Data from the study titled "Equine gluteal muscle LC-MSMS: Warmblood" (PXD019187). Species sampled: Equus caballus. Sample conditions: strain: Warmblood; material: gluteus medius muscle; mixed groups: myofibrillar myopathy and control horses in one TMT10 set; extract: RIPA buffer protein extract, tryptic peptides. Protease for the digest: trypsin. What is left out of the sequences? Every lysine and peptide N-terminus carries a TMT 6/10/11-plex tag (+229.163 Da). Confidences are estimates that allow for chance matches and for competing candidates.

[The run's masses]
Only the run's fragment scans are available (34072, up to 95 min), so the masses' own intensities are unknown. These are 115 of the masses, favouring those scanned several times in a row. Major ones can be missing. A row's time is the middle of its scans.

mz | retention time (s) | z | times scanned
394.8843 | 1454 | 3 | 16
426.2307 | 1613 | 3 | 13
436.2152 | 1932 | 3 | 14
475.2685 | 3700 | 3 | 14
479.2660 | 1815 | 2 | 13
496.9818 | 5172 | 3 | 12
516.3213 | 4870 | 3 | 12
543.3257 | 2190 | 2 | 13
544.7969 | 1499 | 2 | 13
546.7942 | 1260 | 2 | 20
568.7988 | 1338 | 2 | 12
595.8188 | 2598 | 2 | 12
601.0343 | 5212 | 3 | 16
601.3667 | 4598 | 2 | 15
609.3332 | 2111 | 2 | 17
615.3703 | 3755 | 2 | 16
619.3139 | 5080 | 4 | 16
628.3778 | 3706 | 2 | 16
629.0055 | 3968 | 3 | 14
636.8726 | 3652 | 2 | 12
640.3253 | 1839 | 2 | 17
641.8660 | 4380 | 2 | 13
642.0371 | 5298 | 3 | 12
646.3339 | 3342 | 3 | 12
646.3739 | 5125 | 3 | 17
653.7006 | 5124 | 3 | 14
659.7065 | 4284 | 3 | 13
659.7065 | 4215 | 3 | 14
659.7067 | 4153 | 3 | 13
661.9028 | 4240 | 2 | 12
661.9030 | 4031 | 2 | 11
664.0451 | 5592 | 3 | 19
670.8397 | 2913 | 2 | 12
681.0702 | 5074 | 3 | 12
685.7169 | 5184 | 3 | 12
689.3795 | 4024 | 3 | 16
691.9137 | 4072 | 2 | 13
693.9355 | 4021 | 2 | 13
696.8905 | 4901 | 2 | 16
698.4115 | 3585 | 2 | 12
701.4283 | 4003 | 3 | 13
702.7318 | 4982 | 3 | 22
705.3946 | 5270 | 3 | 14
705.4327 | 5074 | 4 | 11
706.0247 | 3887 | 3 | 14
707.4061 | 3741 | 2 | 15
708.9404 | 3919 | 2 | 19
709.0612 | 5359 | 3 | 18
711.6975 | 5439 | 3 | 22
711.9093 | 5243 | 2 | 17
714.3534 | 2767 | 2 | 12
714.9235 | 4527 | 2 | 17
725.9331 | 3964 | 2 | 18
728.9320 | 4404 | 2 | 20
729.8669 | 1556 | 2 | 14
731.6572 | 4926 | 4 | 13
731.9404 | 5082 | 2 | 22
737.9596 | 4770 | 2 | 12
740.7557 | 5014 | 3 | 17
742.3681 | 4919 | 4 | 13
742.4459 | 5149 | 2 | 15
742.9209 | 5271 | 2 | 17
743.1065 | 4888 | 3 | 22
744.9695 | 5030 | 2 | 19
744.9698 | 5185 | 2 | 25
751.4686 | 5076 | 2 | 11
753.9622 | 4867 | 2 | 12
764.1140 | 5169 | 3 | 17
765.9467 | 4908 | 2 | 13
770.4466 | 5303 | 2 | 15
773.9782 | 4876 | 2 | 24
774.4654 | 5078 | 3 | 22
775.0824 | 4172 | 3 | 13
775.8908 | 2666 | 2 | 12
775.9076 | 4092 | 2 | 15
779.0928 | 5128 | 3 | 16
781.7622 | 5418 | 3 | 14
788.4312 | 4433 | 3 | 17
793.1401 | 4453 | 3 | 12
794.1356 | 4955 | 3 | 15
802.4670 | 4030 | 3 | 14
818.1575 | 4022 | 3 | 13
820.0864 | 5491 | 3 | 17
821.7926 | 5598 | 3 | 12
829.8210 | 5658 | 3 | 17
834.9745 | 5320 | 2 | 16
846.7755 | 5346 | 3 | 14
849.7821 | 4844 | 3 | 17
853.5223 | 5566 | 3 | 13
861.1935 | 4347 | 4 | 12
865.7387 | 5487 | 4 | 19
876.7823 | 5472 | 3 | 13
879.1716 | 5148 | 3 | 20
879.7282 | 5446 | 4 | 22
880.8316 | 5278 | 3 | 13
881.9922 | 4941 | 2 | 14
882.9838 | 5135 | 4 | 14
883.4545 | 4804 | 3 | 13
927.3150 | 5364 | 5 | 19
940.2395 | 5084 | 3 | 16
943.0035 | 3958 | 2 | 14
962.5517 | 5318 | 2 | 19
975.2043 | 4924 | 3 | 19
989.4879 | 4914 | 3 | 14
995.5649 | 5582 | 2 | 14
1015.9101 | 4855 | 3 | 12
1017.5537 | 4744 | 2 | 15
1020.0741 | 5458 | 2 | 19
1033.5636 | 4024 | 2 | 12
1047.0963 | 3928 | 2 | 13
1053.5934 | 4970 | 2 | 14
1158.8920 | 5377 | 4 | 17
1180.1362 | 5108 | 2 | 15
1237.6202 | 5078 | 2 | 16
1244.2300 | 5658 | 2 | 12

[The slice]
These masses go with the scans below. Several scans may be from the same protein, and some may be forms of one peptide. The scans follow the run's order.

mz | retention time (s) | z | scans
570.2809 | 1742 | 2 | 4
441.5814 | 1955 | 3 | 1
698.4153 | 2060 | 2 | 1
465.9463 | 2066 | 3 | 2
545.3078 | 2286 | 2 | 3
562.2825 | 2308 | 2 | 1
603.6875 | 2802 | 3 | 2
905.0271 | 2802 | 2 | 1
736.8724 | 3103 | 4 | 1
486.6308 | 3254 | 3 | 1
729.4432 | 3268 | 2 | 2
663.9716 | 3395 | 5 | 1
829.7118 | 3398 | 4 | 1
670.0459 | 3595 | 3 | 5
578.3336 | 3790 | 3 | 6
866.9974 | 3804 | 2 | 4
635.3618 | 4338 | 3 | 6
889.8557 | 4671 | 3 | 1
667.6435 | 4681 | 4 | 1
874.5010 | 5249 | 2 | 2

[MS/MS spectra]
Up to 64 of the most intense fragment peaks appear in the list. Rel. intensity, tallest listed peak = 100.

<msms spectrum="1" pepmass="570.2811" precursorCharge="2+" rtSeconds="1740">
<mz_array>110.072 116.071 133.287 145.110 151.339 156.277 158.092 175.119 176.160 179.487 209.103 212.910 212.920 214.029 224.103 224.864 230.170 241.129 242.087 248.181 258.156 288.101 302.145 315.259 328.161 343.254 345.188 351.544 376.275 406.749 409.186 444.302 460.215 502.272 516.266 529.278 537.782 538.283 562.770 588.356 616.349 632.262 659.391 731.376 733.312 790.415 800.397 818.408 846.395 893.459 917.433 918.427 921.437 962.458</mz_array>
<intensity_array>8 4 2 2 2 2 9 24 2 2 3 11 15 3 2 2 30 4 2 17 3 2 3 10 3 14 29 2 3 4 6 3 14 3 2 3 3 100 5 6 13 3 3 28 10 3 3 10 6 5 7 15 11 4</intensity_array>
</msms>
Proposed peptide: ITGDDSM[Oxidation]R - 99%
From: Filamin C (FLNC, A0A3Q2HZB0)
Assignments:
- y1-NH3, 158.092
- y1, 175.119
- whole tag, 230.170
- y2-CH4SO, 258.156
- a1, 315.259
- b1, 343.254
- y3-CH4SO, 345.188
- y3, 409.186
- b2, 444.302
- y4-CH4SO, 460.215
- p-CH4SO(2+), 538.283
- a4, 588.356
- b4, 616.349
- y6-CH4SO, 632.262
- b5, 731.376
- y7-CH4SO, 733.312
- a6, 790.415
- b6-H2O, 800.397
- b6, 818.408

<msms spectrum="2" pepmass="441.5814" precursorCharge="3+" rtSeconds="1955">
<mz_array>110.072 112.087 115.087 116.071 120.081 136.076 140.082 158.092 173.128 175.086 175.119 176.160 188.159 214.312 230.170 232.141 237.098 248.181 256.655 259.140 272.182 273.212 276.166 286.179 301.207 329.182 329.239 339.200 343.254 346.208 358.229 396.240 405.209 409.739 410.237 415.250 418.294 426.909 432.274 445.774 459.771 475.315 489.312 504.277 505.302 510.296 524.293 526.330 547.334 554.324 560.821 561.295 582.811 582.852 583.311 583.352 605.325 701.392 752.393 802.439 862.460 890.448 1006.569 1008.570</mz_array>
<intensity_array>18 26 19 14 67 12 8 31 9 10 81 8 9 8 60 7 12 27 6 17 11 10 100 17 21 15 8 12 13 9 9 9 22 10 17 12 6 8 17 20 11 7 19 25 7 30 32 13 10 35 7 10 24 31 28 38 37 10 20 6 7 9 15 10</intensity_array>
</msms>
Proposed peptide: ANRFTVETR - 99%
From: Filamin C (FLNC, A0A3Q2HZB0)
Assignments:
- R-NH3 immonium, 112.087
- F immonium, 120.081
- y1-NH3, 158.092
- y1, 175.119
- whole tag, 230.170
- y2-NH3, 259.140
- a1, 273.212
- y2, 276.166
- b3(2+), 286.179
- b1, 301.207
- y3, 405.209
- b5(2+), 410.237
- b2, 415.250
- b6(2+), 459.771
- y4, 504.277
- b7(2+), 524.293
- b3-NH3, 554.324
- y5, 605.325
- b4-NH3, 701.392
- y6, 752.393
- b5-NH3, 802.439

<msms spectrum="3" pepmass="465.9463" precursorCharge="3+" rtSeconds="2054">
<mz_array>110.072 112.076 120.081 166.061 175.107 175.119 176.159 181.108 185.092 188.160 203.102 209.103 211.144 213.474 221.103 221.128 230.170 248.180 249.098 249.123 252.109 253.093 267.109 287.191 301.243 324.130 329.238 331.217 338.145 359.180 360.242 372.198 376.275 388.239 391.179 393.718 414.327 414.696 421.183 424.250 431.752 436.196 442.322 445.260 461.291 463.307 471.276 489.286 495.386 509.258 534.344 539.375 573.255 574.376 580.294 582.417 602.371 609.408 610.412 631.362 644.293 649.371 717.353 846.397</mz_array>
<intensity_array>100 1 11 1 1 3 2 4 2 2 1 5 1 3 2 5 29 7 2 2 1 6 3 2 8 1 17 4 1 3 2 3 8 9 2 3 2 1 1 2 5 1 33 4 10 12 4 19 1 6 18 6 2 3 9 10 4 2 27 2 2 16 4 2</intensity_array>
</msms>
Proposed peptide: VLPAHDASK - 99%
From: Filamin C (FLNC, A0A3Q2HZB0)
Assignments:
- H immonium, 110.072
- int. AH-CO, 181.108
- int. AH, 209.103
- int. LP, 211.144
- whole tag, 230.170
- int. HD, 253.093
- a1, 301.243
- int. AHD, 324.130
- b1, 329.238
- y1, 376.275
- y5(2+), 393.718
- a2, 414.327
- int. PAHD, 421.183
- b6(2+), 431.752
- b2, 442.322
- y2, 463.307
- y3, 534.344
- b3, 539.375
- a4, 582.417
- b4, 610.412
- y4-H2O, 631.362
- y4, 649.371

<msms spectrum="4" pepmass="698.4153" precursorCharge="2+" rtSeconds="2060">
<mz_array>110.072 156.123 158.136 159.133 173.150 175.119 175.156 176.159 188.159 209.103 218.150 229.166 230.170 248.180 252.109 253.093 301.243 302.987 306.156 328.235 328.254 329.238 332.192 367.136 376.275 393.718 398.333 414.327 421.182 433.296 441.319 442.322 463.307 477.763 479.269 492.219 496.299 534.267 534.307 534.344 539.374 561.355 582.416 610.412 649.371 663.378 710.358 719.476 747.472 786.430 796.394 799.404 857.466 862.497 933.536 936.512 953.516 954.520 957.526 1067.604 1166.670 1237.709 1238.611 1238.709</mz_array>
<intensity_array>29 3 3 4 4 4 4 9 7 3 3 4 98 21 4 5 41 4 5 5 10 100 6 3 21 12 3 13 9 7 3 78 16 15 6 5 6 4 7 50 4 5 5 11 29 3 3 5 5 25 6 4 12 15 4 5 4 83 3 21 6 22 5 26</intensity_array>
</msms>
Same neutral mass as scan 3, at another charge and at about the same time. Shared peaks include scan 3's b2, b3, b4, y1, y2, y3, y4 and y5(2+).
Proposed peptide: VLPAHDASK - 99%
From: Filamin C (FLNC, A0A3Q2HZB0)
Assignments:
- H immonium, 110.072
- int. AH, 209.103
- whole tag, 230.170
- int. HD, 253.093
- a1, 301.243
- int. PAH, 306.156
- b1, 329.238
- y1, 376.275
- y5(2+), 393.718
- a2, 414.327
- int. PAHD, 421.182
- b2, 442.322
- y2, 463.307
- y7(2+), 477.763
- int. PAHDA, 492.219
- y8(2+), 534.307
- y3, 534.344
- b3, 539.374
- a4, 582.416
- b4, 610.412
- y4, 649.371
- a5, 719.476
- b5, 747.472
- y5, 786.430
- y6, 857.466
- b6, 862.497
- b7, 933.536
- y7-H2O, 936.512
- y7, 954.520
- y8, 1067.604

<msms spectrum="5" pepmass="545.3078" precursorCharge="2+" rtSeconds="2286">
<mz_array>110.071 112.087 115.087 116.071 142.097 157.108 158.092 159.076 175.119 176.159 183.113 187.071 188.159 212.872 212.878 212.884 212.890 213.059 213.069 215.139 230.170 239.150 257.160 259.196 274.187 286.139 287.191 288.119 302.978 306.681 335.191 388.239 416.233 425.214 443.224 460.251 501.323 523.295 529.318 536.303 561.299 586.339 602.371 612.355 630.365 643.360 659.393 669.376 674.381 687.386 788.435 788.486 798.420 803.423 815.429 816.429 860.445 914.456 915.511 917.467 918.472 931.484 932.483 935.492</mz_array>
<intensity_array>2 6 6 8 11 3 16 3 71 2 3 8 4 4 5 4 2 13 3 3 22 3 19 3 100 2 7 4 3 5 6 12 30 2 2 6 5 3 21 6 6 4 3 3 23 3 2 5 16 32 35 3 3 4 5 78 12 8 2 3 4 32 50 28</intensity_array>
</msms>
Proposed peptide: GELTGEVR - 50% / GEITGEVR - 50%
The sequence fits with Ile and with Leu.
From: Filamin C (FLNC, A0A3Q2HZB0)
Assignments for the first candidate:
- R-NH3 immonium, 112.087
- y1-H2O, 157.108
- y1-NH3, 158.092
- int. TG, 159.076
- y1, 175.119
- int. GE, 187.071
- int. LT, 215.139
- whole tag, 230.170
- y2-NH3, 257.160
- a1, 259.196
- y2, 274.187
- int. GEV, 286.139
- b1, 287.191
- int. TGE, 288.119
- a2, 388.239
- b2, 416.233
- y4-NH3, 443.224
- y4, 460.251
- a3, 501.323
- b3, 529.318
- p-H2O(2+), 536.303
- y5, 561.299
- a4, 602.371
- b4-H2O, 612.355
- b4, 630.365
- a5, 659.393
- b5-H2O, 669.376
- y6, 674.381
- b5, 687.386
- a6, 788.435
- b6-H2O, 798.420
- y7, 803.423
- b6, 816.429

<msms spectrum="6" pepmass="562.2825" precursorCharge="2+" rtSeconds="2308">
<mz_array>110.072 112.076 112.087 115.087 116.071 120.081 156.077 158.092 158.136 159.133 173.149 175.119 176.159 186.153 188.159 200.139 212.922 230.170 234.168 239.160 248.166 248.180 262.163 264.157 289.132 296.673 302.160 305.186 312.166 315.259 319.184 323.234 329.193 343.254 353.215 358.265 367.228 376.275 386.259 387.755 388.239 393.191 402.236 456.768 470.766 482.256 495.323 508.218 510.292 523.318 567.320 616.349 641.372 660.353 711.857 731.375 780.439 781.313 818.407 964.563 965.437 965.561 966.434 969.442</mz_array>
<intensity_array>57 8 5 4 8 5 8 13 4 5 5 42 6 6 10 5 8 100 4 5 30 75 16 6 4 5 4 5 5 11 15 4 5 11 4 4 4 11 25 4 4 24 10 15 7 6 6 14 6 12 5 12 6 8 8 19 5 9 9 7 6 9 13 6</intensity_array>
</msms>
Compared with scan 1, the neutral mass is about 16.00 Da lighter. Shared peaks include scan 1's b1, b4, b5, b6 and y1. Moved by the same mass: that scan's y3 to 393.191.
Proposed peptide: ITGDDSMR - 99%
From: Filamin C (FLNC, A0A3Q2HZB0)
Assignments:
- R-NH3 immonium, 112.087
- y1-NH3, 158.092
- y1, 175.119
- whole tag, 230.170
- y2-NH3, 289.132
- a1, 315.259
- b1, 343.254
- y3, 393.191
- y4, 508.218
- b4, 616.349
- b5, 731.375
- y7, 781.313
- b6, 818.407

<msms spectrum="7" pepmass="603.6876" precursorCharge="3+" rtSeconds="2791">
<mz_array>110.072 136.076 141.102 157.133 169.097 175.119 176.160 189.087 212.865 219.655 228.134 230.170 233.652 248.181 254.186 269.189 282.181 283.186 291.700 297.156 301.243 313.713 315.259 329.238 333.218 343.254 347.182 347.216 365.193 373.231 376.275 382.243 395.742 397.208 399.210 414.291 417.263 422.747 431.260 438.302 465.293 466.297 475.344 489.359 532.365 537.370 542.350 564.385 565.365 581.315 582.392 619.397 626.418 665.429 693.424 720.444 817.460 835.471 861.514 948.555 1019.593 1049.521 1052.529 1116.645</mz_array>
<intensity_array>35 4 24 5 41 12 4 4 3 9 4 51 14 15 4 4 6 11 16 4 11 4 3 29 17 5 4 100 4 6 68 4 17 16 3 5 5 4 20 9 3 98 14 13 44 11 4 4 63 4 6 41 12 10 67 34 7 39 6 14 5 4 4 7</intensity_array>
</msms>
Proposed peptide: VHVQPAIDTSGVK - 99%
From: Filamin C (FLNC, A0A3Q2HZB0)
Assignments:
- H immonium, 110.072
- int. PA-CO, 141.102
- int. PA, 169.097
- int. TS, 189.087
- int. VQ, 228.134
- whole tag, 230.170
- b2(2+), 233.652
- int. PAI, 282.181
- b3(2+), 283.186
- int. QPA, 297.156
- a1, 301.243
- b1, 329.238
- b4(2+), 347.216
- int. HVQ, 365.193
- y1, 376.275
- b5(2+), 395.742
- int. PAID, 397.208
- b6-NH3(2+), 422.747
- b6(2+), 431.260
- a2, 438.302
- b2, 466.297
- y2, 475.344
- y3, 532.365
- a3, 537.370
- b3, 565.365
- y4, 619.397
- a4, 665.429
- b4, 693.424
- y5, 720.444
- y6-H2O, 817.460
- y6, 835.471
- b6, 861.514
- y7, 948.555
- y8, 1019.593
- y9, 1116.645

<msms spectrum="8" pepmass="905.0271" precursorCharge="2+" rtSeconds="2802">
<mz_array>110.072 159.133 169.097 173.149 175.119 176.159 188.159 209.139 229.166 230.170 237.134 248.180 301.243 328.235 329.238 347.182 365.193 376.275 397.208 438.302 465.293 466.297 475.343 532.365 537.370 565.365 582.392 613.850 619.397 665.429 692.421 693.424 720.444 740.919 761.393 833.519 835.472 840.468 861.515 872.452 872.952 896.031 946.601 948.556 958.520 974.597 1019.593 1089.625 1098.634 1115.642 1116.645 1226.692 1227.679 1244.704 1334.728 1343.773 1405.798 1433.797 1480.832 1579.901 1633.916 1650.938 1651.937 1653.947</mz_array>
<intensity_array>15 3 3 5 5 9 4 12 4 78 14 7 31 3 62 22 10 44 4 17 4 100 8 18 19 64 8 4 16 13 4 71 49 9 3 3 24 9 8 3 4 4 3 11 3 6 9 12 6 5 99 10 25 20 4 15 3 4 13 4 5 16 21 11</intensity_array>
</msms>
Same neutral mass as scan 7, at another charge and at about the same time. Recurring here: that scan's y2, y3, y4, y5, y6, y7, y8 and y9.
Proposed peptide: VHVQPAIDTSGVK - 99%
From: Filamin C (FLNC, A0A3Q2HZB0)
Assignments:
- H immonium, 110.072
- int. PA, 169.097
- int. HV-CO, 209.139
- whole tag, 230.170
- int. HV, 237.134
- a1, 301.243
- b1, 329.238
- int. HVQ, 365.193
- y1, 376.275
- int. PAID, 397.208
- a2, 438.302
- b2, 466.297
- y2, 475.343
- y3, 532.365
- a3, 537.370
- b3, 565.365
- y10-H2O(2+), 613.850
- y4, 619.397
- a4, 665.429
- b4, 693.424
- y5, 720.444
- y12(2+), 740.919
- a6, 833.519
- y6, 835.472
- b6, 861.515
- p-H2O(2+), 896.031
- a7, 946.601
- y7, 948.556
- b7, 974.597
- y8, 1019.593
- b8, 1089.625
- y9-H2O, 1098.634
- y9, 1116.645
- y10-H2O, 1226.692
- y10-NH3, 1227.679
- y10, 1244.704
- b11, 1334.728
- y11, 1343.773
- a12, 1405.798
- b12, 1433.797
- y12, 1480.832

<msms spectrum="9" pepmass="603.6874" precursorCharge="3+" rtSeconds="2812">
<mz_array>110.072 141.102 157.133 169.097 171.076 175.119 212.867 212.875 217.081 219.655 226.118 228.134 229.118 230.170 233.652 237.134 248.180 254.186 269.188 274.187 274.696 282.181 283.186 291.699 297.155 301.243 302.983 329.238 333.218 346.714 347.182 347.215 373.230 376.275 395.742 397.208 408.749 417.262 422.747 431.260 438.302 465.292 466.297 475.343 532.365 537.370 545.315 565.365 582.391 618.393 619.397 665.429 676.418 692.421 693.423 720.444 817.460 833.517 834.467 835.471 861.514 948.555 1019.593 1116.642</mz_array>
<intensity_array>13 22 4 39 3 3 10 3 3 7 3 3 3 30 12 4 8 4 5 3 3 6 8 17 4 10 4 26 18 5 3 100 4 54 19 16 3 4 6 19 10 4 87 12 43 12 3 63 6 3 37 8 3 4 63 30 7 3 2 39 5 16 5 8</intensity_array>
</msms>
Same precursor as scan 7 and at about the same time. Shared peaks include scan 7's y2, y3, y4, y5, y6, y7, y8 and y9.
Proposed peptide: VHVQPAIDTSGVK - 99%
From: Filamin C (FLNC, A0A3Q2HZB0)
Assignments:
- H immonium, 110.072
- int. PA-CO, 141.102
- int. PA, 169.097
- int. DT, 217.081
- int. QP, 226.118
- int. VQ, 228.134
- int. ID, 229.118
- whole tag, 230.170
- b2(2+), 233.652
- int. HV, 237.134
- int. PAI, 282.181
- b3(2+), 283.186
- int. QPA, 297.155
- a1, 301.243
- b1, 329.238
- b4(2+), 347.215
- y1, 376.275
- b5(2+), 395.742
- int. PAID, 397.208
- b6-NH3(2+), 422.747
- b6(2+), 431.260
- a2, 438.302
- b2, 466.297
- y2, 475.343
- y3, 532.365
- a3, 537.370
- b8(2+), 545.315
- b3, 565.365
- y4, 619.397
- a4, 665.429
- b4, 693.423
- y5, 720.444
- y6-H2O, 817.460
- a6, 833.517
- y6, 835.471
- b6, 861.514
- y7, 948.555
- y8, 1019.593
- y9, 1116.642

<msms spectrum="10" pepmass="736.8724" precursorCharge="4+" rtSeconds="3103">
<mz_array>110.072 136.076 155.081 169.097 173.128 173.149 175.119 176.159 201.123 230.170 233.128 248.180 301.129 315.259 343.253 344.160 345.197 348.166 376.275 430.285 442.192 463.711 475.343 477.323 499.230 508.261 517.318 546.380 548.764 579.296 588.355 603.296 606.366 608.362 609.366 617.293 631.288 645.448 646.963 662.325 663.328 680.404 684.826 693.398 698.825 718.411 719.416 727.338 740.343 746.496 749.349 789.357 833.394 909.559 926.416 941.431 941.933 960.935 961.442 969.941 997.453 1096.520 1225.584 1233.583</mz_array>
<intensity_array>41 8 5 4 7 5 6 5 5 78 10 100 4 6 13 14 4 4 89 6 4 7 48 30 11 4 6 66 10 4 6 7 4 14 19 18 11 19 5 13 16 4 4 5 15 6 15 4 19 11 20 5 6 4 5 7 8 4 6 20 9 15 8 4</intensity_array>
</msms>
Proposed peptide: DNGDGTHAVHYTPATDGPYTVAVK - 99%
From: Filamin C (FLNC, A0A3Q2HZB0)
Assignments:
- H immonium, 110.072
- Y immonium, 136.076
- int. GP, 155.081
- int. PA, 169.097
- int. TV-CO, 173.128
- int. TV, 201.123
- whole tag, 230.170
- int. HY, 301.129
- b1, 345.197
- y1, 376.275
- int. PATDG, 442.192
- b7(2+), 463.711
- y2, 475.343
- b8(2+), 499.230
- y3, 546.380
- b9(2+), 548.764
- a4, 603.296
- b10(2+), 617.293
- b4, 631.288
- y4, 645.448
- b17(3+), 646.963
- b11(2+), 698.825
- b12-H2O(2+), 740.343
- y5, 746.496
- b12(2+), 749.349
- b6, 789.357
- b14(2+), 833.394
- y6, 909.559
- b7, 926.416
- b16(2+), 941.431
- b16(2+) M+1, 941.933
- b17-H2O(2+), 960.935
- b17-H2O(2+) M+1, 961.442
- b17(2+), 969.941
- b8, 997.453
- b9, 1096.520
- b10, 1233.583

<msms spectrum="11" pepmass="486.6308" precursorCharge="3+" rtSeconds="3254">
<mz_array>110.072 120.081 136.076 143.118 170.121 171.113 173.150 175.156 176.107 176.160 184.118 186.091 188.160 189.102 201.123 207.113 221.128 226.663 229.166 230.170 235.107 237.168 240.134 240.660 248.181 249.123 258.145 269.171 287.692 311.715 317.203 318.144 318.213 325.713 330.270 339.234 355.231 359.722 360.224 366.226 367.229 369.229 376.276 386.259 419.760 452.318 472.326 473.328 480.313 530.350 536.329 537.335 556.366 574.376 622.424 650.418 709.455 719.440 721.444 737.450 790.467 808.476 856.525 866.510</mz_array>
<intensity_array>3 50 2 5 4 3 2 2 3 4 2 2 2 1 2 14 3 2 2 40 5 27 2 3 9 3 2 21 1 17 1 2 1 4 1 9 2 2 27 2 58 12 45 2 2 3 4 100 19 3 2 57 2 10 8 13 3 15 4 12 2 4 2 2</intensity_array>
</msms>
Proposed peptide: HIGISFTPK - 99%
From: Filamin C (FLNC, A0A3Q2HZB0)
Assignments:
- H immonium, 110.072
- F immonium, 120.081
- int. IG-CO, 143.118
- int. IG, 171.113
- b1(2+), 184.118
- int. IS, 201.123
- int. SF-CO, 207.113
- int. FT-CO, 221.128
- whole tag, 230.170
- int. SF, 235.107
- y2(2+), 237.168
- int. GIS-H2O, 240.134
- b2(2+), 240.660
- int. FT, 249.123
- int. GIS, 258.145
- b3(2+), 269.171
- y3(2+), 287.692
- b4(2+), 325.713
- a1, 339.234
- b5-H2O(2+), 360.224
- b1, 367.229
- b5(2+), 369.229
- y1, 376.276
- a2, 452.318
- y2, 473.328
- b2, 480.313
- b3, 537.335
- y3-H2O, 556.366
- y3, 574.376
- a4, 622.424
- b4, 650.418
- a5, 709.455
- b5-H2O, 719.440
- y4, 721.444
- b5, 737.450
- y5-H2O, 790.467
- y5, 808.476
- b6-H2O, 866.510

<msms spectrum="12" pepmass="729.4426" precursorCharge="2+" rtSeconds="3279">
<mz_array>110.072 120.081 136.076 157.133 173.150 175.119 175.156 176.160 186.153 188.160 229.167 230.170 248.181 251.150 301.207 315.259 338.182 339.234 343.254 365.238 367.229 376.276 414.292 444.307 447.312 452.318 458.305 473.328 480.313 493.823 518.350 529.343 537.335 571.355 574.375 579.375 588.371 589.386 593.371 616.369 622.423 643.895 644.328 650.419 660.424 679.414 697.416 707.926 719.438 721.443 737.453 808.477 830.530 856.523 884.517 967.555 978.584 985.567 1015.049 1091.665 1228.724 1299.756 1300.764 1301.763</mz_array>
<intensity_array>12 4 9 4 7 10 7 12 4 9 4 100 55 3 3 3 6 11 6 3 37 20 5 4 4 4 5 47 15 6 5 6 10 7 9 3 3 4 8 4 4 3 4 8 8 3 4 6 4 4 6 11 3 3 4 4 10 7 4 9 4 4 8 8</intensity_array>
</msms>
Same neutral mass as scan 11, at another charge and at about the same time. The peaks in common include that scan's b3, b4, b5, y1, y2, y3, y4 and y5.
Proposed peptide: HIGISFTPK - 99%
From: Filamin C (FLNC, A0A3Q2HZB0)
Assignments:
- H immonium, 110.072
- F immonium, 120.081
- whole tag, 230.170
- a1, 339.234
- b1, 367.229
- y1, 376.276
- a2, 452.318
- y2, 473.328
- b2, 480.313
- b3, 537.335
- y3, 574.375
- a4, 622.423
- b4, 650.419
- b5-H2O, 719.438
- y4, 721.443
- b5, 737.453
- y5, 808.477
- a6, 856.523
- b6, 884.517
- b7-H2O, 967.555
- y7, 978.584
- b7, 985.567
- y8, 1091.665

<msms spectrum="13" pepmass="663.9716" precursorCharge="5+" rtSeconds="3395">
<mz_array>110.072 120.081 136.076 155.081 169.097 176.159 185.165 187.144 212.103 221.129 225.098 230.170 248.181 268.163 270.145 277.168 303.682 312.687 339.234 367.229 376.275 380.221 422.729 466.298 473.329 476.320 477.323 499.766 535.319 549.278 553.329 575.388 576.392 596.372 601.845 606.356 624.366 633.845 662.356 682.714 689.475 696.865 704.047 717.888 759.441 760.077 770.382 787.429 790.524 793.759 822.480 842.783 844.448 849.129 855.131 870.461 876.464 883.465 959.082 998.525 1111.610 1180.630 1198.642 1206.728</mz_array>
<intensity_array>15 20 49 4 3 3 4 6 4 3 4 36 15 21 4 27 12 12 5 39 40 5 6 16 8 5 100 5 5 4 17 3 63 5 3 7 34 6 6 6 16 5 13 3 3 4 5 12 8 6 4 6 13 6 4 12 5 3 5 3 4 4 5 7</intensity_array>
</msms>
Proposed peptide: HVSAYGPGLSHGM[Oxidation]VNKPATFTIVTK - 99%
From: Filamin C (FLNC, A0A3Q2HZB0)
Assignments:
- H immonium, 110.072
- F immonium, 120.081
- Y immonium, 136.076
- int. GP, 155.081
- int. PA, 169.097
- int. GPG, 212.103
- int. SH, 225.098
- whole tag, 230.170
- b3-H2O(2+), 268.163
- int. PAT, 270.145
- b3(2+), 277.168
- b4-H2O(2+), 303.682
- b4(2+), 312.687
- a1, 339.234
- b1, 367.229
- y1, 376.275
- b6(2+), 422.729
- b2, 466.298
- y2, 477.323
- b8(2+), 499.766
- b3-H2O, 535.319
- int. PGLSHG, 549.278
- b3, 553.329
- y3, 576.392
- a4, 596.372
- b4-H2O, 606.356
- b4, 624.366
- y4, 689.475
- b12(2+), 696.865
- b16(3+), 704.047
- b18(3+), 760.077
- b13(2+), 770.382
- b5, 787.429
- y5, 790.524
- b19(3+), 793.759
- b20(3+), 842.783
- b6, 844.448
- b21(3+), 876.464
- b8, 998.525
- b9, 1111.610
- b10-H2O, 1180.630
- b10, 1198.642
- y9, 1206.728

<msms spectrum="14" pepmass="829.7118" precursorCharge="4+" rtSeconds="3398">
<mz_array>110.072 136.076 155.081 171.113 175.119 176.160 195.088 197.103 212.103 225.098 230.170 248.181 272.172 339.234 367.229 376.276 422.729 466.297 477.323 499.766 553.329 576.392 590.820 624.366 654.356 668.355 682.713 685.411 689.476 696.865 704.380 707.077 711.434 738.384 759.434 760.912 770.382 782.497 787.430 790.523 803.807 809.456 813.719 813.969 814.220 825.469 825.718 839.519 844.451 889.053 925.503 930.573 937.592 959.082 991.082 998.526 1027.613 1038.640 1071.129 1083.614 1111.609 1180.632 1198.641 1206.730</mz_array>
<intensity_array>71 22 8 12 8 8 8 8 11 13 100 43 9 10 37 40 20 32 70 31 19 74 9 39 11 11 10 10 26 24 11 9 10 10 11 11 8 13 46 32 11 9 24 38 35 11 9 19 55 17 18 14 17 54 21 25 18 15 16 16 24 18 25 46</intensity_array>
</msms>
The same neutral mass as scan 13, at another charge and at about the same time. Recurring here: scan 13's b12(2+), b13(2+), y1, y2, y3, y4, y5 and y9.
Proposed peptide: HVSAYGPGLSHGM[Oxidation]VNKPATFTIVTK - 99%
From: Filamin C (FLNC, A0A3Q2HZB0)
Assignments:
- H immonium, 110.072
- Y immonium, 136.076
- int. GP, 155.081
- int. GL, 171.113
- int. HG, 195.088
- int. SH-CO, 197.103
- int. GPG, 212.103
- int. SH, 225.098
- whole tag, 230.170
- a1, 339.234
- b1, 367.229
- y1, 376.276
- b6(2+), 422.729
- b2, 466.297
- y2, 477.323
- b8(2+), 499.766
- b3, 553.329
- y3, 576.392
- b10-H2O(2+), 590.820
- b4, 624.366
- b11(2+), 668.355
- y4, 689.476
- b12(2+), 696.865
- a5, 759.434
- b13(2+), 770.382
- y10(2+), 782.497
- b5, 787.430
- y5, 790.523
- p-CH4SO(4+), 813.719
- p-CH4SO(4+) M+1, 813.969
- p-CH4SO(4+) M+2, 814.220
- y11(2+), 839.519
- b6, 844.451
- y12(2+), 889.053
- y6, 937.592
- y14-CH4SO(2+), 959.082
- y14(2+), 991.082
- b8, 998.526
- y7, 1038.640
- a9, 1083.614
- b9, 1111.609
- b10-H2O, 1180.632
- b10, 1198.641
- y9, 1206.730

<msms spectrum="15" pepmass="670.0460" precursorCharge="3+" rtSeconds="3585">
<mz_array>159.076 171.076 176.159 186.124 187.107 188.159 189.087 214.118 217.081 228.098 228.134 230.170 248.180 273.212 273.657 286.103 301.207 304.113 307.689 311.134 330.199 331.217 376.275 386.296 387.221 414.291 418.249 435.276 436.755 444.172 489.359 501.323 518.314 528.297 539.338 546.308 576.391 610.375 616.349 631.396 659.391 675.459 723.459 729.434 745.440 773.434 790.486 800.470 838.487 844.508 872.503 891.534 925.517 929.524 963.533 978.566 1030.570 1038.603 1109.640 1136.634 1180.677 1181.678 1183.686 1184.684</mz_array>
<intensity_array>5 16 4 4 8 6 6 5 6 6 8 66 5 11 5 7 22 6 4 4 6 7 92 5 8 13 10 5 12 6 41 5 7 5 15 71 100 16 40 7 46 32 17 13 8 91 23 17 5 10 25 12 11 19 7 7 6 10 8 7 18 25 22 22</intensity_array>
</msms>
Proposed peptide: TSQLNVGTSTDVSLK - 99%
From: Filamin C (FLNC, A0A3Q2HZB0)
Assignments:
- int. GT, 159.076
- int. TS-H2O, 171.076
- int. NV-CO, 186.124
- int. VS, 187.107
- int. TS, 189.087
- int. NV, 214.118
- int. TD, 217.081
- int. LN, 228.134
- whole tag, 230.170
- int. STD-H2O, 286.103
- int. STD, 304.113
- b1, 331.217
- y1, 376.275
- b2, 418.249
- y2, 489.359
- a3, 518.314
- b3-H2O, 528.297
- b3, 546.308
- y3, 576.391
- a4, 631.396
- b4, 659.391
- y4, 675.459
- a5, 745.440
- b5, 773.434
- y5, 790.486
- a6, 844.508
- b6, 872.503
- y6, 891.534
- b7, 929.524
- y7, 978.566
- b8, 1030.570
- y9, 1136.634
Probably mixed in: ALSDIAYK [z=2] - b2 414.291, b3 501.323, y2 539.338, y3 610.375, b4 616.349, y4 723.459, b5 729.434, b6 800.470, y5 838.487, y6 925.517, b7 963.533, y7 1038.603

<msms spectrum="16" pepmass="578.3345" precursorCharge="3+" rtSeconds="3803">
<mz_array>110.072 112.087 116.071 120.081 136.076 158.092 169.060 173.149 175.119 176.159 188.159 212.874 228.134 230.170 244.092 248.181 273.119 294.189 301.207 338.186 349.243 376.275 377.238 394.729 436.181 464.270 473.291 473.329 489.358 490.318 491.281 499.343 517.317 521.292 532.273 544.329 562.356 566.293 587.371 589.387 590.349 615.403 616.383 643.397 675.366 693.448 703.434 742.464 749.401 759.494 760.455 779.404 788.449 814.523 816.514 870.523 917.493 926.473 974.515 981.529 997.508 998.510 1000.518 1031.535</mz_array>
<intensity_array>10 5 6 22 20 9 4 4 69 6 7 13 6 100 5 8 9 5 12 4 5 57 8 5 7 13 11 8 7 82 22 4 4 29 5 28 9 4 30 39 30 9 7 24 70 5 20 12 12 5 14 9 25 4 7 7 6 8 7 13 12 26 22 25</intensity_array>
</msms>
Proposed peptide: AYGPGLEGGLVNK - 99%
From: Filamin C (FLNC, A0A3Q2HZB0)
Assignments:
- Y immonium, 136.076
- int. GGL, 228.134
- whole tag, 230.170
- int. EGG, 244.092
- b1, 301.207
- y1, 376.275
- b2, 464.270
- y2, 490.318
- b3, 521.292
- y3, 589.387
- b5, 675.366
- y5-NH3, 742.464
- y5, 759.494
- a6, 760.455
- b6, 788.449
- y6, 816.514
- b7, 917.493
- b8, 974.515
- b9, 1031.535

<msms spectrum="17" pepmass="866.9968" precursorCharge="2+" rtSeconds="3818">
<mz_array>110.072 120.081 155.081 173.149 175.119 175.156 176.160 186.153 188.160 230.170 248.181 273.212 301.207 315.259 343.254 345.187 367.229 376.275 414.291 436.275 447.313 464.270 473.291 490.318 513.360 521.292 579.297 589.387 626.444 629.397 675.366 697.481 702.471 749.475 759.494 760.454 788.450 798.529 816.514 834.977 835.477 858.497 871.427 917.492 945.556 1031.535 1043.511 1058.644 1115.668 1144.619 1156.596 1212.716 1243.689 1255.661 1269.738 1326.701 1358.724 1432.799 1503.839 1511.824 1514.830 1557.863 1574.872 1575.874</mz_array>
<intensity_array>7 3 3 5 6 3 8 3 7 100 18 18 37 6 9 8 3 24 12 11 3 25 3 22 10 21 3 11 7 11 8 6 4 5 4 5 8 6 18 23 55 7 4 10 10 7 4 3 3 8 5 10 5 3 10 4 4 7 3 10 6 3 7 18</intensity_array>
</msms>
Same neutral mass as scan 16, at another charge and at about the same time. The peaks in common include that scan's b6, b7, b9, y1, y2, y3, y5 and y6.
Proposed peptide: AYGPGLEGGLVNK - 99%
From: Filamin C (FLNC, A0A3Q2HZB0)
Assignments:
- int. GP, 155.081
- whole tag, 230.170
- a1, 273.212
- b1, 301.207
- y1, 376.275
- a2, 436.275
- b2, 464.270
- y2, 490.318
- b3, 521.292
- y3, 589.387
- b5, 675.366
- y4, 702.471
- y5, 759.494
- a6, 760.454
- b6, 788.450
- y6, 816.514
- p-NH3(2+), 858.497
- b7, 917.492
- y7, 945.556
- b9, 1031.535
- y8, 1058.644
- y9, 1115.668
- b10, 1144.619
- y10, 1212.716
- b11, 1243.689
- y11, 1269.738
- y12, 1432.799

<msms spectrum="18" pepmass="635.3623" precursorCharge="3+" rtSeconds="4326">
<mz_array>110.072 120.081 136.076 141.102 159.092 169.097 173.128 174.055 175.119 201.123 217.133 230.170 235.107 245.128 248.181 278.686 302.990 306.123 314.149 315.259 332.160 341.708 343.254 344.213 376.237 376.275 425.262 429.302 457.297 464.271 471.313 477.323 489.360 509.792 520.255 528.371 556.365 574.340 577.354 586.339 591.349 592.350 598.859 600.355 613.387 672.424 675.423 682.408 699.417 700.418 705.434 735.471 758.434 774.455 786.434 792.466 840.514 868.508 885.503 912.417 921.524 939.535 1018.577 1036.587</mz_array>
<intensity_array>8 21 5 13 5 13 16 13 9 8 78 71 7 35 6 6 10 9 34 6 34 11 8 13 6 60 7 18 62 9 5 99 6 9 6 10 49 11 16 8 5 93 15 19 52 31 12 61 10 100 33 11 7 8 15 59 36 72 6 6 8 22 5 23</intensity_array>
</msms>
Proposed peptide: GGLVGSPAPFSIDTK - 99%
From: Filamin C (FLNC, A0A3Q2HZB0)
Assignments:
- F immonium, 120.081
- int. PA-CO, 141.102
- int. PA, 169.097
- int. SI-CO, 173.128
- int. SI, 201.123
- int. PF-CO, 217.133
- whole tag, 230.170
- int. FS, 235.107
- int. PF, 245.128
- int. PFS-H2O, 314.149
- int. PFS, 332.160
- b2, 344.213
- y1, 376.275
- a3, 429.302
- b3, 457.297
- y2, 477.323
- y7-H2O(2+), 509.792
- a4, 528.371
- b4, 556.365
- y3-H2O, 574.340
- y3, 592.350
- b5, 613.387
- a6, 672.424
- b6-H2O, 682.408
- b6, 700.418
- y4, 705.434
- y5-H2O, 774.455
- y5, 792.466
- a8, 840.514
- b8, 868.508
- y6-H2O, 921.524
- y6, 939.535
- y7-H2O, 1018.577
- y7, 1036.587

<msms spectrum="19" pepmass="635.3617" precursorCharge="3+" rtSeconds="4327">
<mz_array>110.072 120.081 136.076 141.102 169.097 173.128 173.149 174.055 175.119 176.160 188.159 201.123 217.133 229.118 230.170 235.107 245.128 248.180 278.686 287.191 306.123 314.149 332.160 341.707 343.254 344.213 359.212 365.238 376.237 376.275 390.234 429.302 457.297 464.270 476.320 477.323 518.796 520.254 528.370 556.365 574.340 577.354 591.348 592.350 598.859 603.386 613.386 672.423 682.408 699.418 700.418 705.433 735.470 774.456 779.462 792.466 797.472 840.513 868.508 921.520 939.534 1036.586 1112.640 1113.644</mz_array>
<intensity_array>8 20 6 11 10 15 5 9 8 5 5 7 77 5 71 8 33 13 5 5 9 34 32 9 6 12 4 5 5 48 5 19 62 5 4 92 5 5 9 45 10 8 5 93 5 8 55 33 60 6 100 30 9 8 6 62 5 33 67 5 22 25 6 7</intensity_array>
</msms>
Same precursor as scan 18 and at about the same time. The peaks in common include that scan's b8, y1, y2, y3, y4, y5, y6 and y7.
Proposed peptide: GGLVGSPAPFSIDTK - 99%
From: Filamin C (FLNC, A0A3Q2HZB0)
Assignments:
- F immonium, 120.081
- int. PA-CO, 141.102
- int. PA, 169.097
- int. SI-CO, 173.128
- int. SI, 201.123
- int. PF-CO, 217.133
- int. ID, 229.118
- whole tag, 230.170
- int. FS, 235.107
- int. PF, 245.128
- b1, 287.191
- int. PFS-H2O, 314.149
- int. PFS, 332.160
- b2, 344.213
- y1, 376.275
- a3, 429.302
- b3, 457.297
- y2, 477.323
- y7(2+), 518.796
- a4, 528.370
- b4, 556.365
- y3-H2O, 574.340
- y3, 592.350
- b5, 613.386
- a6, 672.423
- b6-H2O, 682.408
- b6, 700.418
- y4, 705.433
- y5-H2O, 774.456
- b7-H2O, 779.462
- y5, 792.466
- b7, 797.472
- a8, 840.513
- b8, 868.508
- y6-H2O, 921.520
- y6, 939.534
- y7, 1036.586

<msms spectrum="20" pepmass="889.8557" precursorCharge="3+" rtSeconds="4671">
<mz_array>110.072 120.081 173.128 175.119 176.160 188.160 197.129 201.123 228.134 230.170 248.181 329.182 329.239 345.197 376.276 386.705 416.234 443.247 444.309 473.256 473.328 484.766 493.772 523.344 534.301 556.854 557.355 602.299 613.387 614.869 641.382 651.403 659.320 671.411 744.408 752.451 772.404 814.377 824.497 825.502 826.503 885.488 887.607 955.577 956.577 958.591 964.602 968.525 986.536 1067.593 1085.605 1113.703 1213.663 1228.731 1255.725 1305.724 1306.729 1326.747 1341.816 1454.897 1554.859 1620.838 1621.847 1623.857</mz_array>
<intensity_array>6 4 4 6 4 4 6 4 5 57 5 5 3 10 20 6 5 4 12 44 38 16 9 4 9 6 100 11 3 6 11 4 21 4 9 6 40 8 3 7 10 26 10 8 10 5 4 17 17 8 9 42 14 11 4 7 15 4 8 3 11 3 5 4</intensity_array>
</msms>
Proposed peptide: DAGEGLLTVQILDPEGKPK - 99%
From: Filamin C (FLNC, A0A3Q2HZB0)
Assignments:
- int. TV-CO, 173.128
- int. TV, 201.123
- int. VQ, 228.134
- whole tag, 230.170
- int. TVQ, 329.182
- b1, 345.197
- y1, 376.276
- b2, 416.234
- y4(2+), 444.309
- b3, 473.256
- y2, 473.328
- y6(2+), 557.355
- b4, 602.299
- y7(2+), 614.869
- int. PEGK, 641.382
- b5, 659.320
- y8(2+), 671.411
- a6, 744.408
- b6, 772.404
- b7, 885.488
- y4, 887.607
- b8-H2O, 968.525
- b8, 986.536
- b9-H2O, 1067.593
- b9, 1085.605
- y6, 1113.703
- b10, 1213.663
- y7, 1228.731
- b11, 1326.747
- y8, 1341.816
- y9, 1454.897
- b13, 1554.859
Probably mixed in: GADPEDVITGAFK [z=2] - y2 523.344, y4 651.403, y5 752.451, b6 814.377, y7 964.602, y10 1305.724

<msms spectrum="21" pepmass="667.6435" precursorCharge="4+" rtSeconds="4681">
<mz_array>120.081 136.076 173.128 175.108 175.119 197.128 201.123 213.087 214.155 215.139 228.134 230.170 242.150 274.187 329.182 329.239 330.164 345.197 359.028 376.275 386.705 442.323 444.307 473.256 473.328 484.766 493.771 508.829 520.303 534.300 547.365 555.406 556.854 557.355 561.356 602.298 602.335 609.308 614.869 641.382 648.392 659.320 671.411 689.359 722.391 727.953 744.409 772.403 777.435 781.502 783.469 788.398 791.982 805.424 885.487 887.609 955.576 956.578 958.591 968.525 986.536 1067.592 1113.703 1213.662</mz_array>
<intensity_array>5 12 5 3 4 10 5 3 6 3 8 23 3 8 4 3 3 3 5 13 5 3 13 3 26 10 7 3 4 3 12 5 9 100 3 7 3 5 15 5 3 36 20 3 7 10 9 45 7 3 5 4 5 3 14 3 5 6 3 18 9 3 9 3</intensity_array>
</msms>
The same neutral mass as scan 20, at another charge and at about the same time. Shared peaks include that scan's y1, y2, y4, y4(2+), y6, y6(2+), y7(2+) and y8(2+).
Proposed peptide: DAGEGLLTVQILDPEGKPK - 99%
From: Filamin C (FLNC, A0A3Q2HZB0)
Assignments:
- int. TV-CO, 173.128
- int. LT-H2O, 197.128
- int. TV, 201.123
- int. DP, 213.087
- int. QI-CO, 214.155
- int. LT, 215.139
- int. VQ, 228.134
- whole tag, 230.170
- int. QI, 242.150
- int. TVQ, 329.182
- b1, 345.197
- y1, 376.275
- y4(2+), 444.307
- b3, 473.256
- y2, 473.328
- y5(2+), 508.829
- y6(2+), 557.355
- b4, 602.298
- y7(2+), 614.869
- int. PEGK, 641.382
- b5, 659.320
- y8(2+), 671.411
- y9(2+), 727.953
- a6, 744.409
- b6, 772.403
- y10-NH3(2+), 783.469
- y10(2+), 791.982
- b7, 885.487
- y4, 887.609
- b8-H2O, 968.525
- b8, 986.536
- b9-H2O, 1067.592
- y6, 1113.703
- b10, 1213.662

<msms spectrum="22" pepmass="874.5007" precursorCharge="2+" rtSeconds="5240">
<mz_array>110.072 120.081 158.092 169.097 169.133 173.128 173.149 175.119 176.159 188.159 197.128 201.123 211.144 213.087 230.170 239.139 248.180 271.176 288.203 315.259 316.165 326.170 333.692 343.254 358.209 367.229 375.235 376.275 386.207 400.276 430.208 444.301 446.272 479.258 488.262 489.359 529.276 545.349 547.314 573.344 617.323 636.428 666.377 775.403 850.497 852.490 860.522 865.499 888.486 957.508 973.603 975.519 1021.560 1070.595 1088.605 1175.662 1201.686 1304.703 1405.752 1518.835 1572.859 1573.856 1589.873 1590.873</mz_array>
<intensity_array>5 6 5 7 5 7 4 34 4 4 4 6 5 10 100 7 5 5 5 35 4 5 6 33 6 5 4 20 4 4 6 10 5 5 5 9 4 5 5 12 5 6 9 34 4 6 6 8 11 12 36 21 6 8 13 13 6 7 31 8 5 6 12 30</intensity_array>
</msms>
Proposed peptide: ITESDLSLLTASIR - 99%
From: Filamin C (FLNC, A0A3Q2HZB0)
Assignments:
- y1-NH3, 158.092
- int. LS-CO, 173.128
- y1, 175.119
- int. LS, 201.123
- whole tag, 230.170
- y2-NH3, 271.176
- y2, 288.203
- a1, 315.259
- b1, 343.254
- y3-NH3, 358.209
- y3, 375.235
- b2, 444.301
- y4, 446.272
- a3, 545.349
- y5, 547.314
- b3, 573.344
- b5, 775.403
- y8, 860.522
- p-H2O(2+), 865.499
- b6, 888.486
- b7-H2O, 957.508
- y9, 973.603
- b7, 975.519
- b8-H2O, 1070.595
- b8, 1088.605
- y11, 1175.662
- b9, 1201.686
- y12, 1304.703
- y13, 1405.752

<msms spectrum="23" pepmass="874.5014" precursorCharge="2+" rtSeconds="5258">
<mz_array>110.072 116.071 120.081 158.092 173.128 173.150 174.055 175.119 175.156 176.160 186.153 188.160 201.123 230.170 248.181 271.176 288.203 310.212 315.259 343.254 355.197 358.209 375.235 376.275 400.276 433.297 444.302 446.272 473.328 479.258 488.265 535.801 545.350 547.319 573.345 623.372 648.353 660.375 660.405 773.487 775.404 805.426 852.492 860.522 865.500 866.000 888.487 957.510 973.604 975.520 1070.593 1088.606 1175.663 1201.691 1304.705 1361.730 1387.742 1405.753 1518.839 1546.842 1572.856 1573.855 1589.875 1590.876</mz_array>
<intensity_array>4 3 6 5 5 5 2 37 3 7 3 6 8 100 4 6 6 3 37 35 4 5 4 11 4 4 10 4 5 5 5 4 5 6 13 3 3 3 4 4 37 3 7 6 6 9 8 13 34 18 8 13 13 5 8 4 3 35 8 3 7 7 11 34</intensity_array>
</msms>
The same precursor as scan 22 and at about the same time. Recurring here: that scan's y3, y4, y5, y8, y9, y11, y12 and y13.
Proposed peptide: ITESDLSLLTASIR - 99%
From: Filamin C (FLNC, A0A3Q2HZB0)
Assignments:
- y1-NH3, 158.092
- int. LS-CO, 173.128
- y1, 175.119
- int. LS, 201.123
- whole tag, 230.170
- y2-NH3, 271.176
- y2, 288.203
- a1, 315.259
- b1, 343.254
- y3-NH3, 358.209
- y3, 375.235
- b2, 444.302
- y4, 446.272
- a3, 545.350
- y5, 547.319
- b3, 573.345
- b4, 660.375
- y6, 660.405
- y7, 773.487
- b5, 775.404
- y8, 860.522
- p-H2O(2+), 865.500
- p-H2O(2+) M+1, 866.000
- b6, 888.487
- b7-H2O, 957.510
- y9, 973.604
- b7, 975.520
- b8-H2O, 1070.593
- b8, 1088.606
- y11, 1175.663
- b9, 1201.691
- y12, 1304.705
- y13-H2O, 1387.742
- y13, 1405.753

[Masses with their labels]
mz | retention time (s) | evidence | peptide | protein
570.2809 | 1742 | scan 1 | ITGDDSM[Oxidation]R | FLNC
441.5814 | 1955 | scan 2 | ANRFTVETR | FLNC
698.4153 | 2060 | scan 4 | VLPAHDASK | FLNC
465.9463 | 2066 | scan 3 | VLPAHDASK | FLNC
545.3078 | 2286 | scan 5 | GELTGEVR (I or L uncertain) | FLNC
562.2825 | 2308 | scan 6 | ITGDDSMR | FLNC
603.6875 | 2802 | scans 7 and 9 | VHVQPAIDTSGVK | FLNC
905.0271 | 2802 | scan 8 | VHVQPAIDTSGVK | FLNC
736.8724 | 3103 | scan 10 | DNGDGTHAVHYTPATDGPYTVAVK | FLNC
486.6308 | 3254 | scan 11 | HIGISFTPK | FLNC
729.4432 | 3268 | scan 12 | HIGISFTPK | FLNC
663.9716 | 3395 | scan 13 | HVSAYGPGLSHGM[Oxidation]VNKPATFTIVTK | FLNC
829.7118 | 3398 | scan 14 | HVSAYGPGLSHGM[Oxidation]VNKPATFTIVTK | FLNC
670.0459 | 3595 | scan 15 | TSQLNVGTSTDVSLK | FLNC
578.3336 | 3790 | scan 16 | AYGPGLEGGLVNK | FLNC
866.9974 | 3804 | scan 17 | AYGPGLEGGLVNK | FLNC
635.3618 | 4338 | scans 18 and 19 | GGLVGSPAPFSIDTK | FLNC
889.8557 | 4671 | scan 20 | DAGEGLLTVQILDPEGKPK | FLNC
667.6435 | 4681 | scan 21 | DAGEGLLTVQILDPEGKPK | FLNC
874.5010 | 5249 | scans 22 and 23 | ITESDLSLLTASIR | FLNC

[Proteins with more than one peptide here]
- Scans 1, 2, 3, 4, 5, 6, 7, 8, 9, 10, 11, 12, 13, 14, 15, 16, 17, 18, 19, 20, 21, 22 and 23: 13 peptides of Filamin C (FLNC, A0A3Q2HZB0). These scans cover residues 1272-1286, 1440-1452, 1553-1574, 1693-1716, 1731-1739, 1766-1784, 1961-1968, 2026-2050, 2111-2147 and 2165-2173 of its 2890 residues.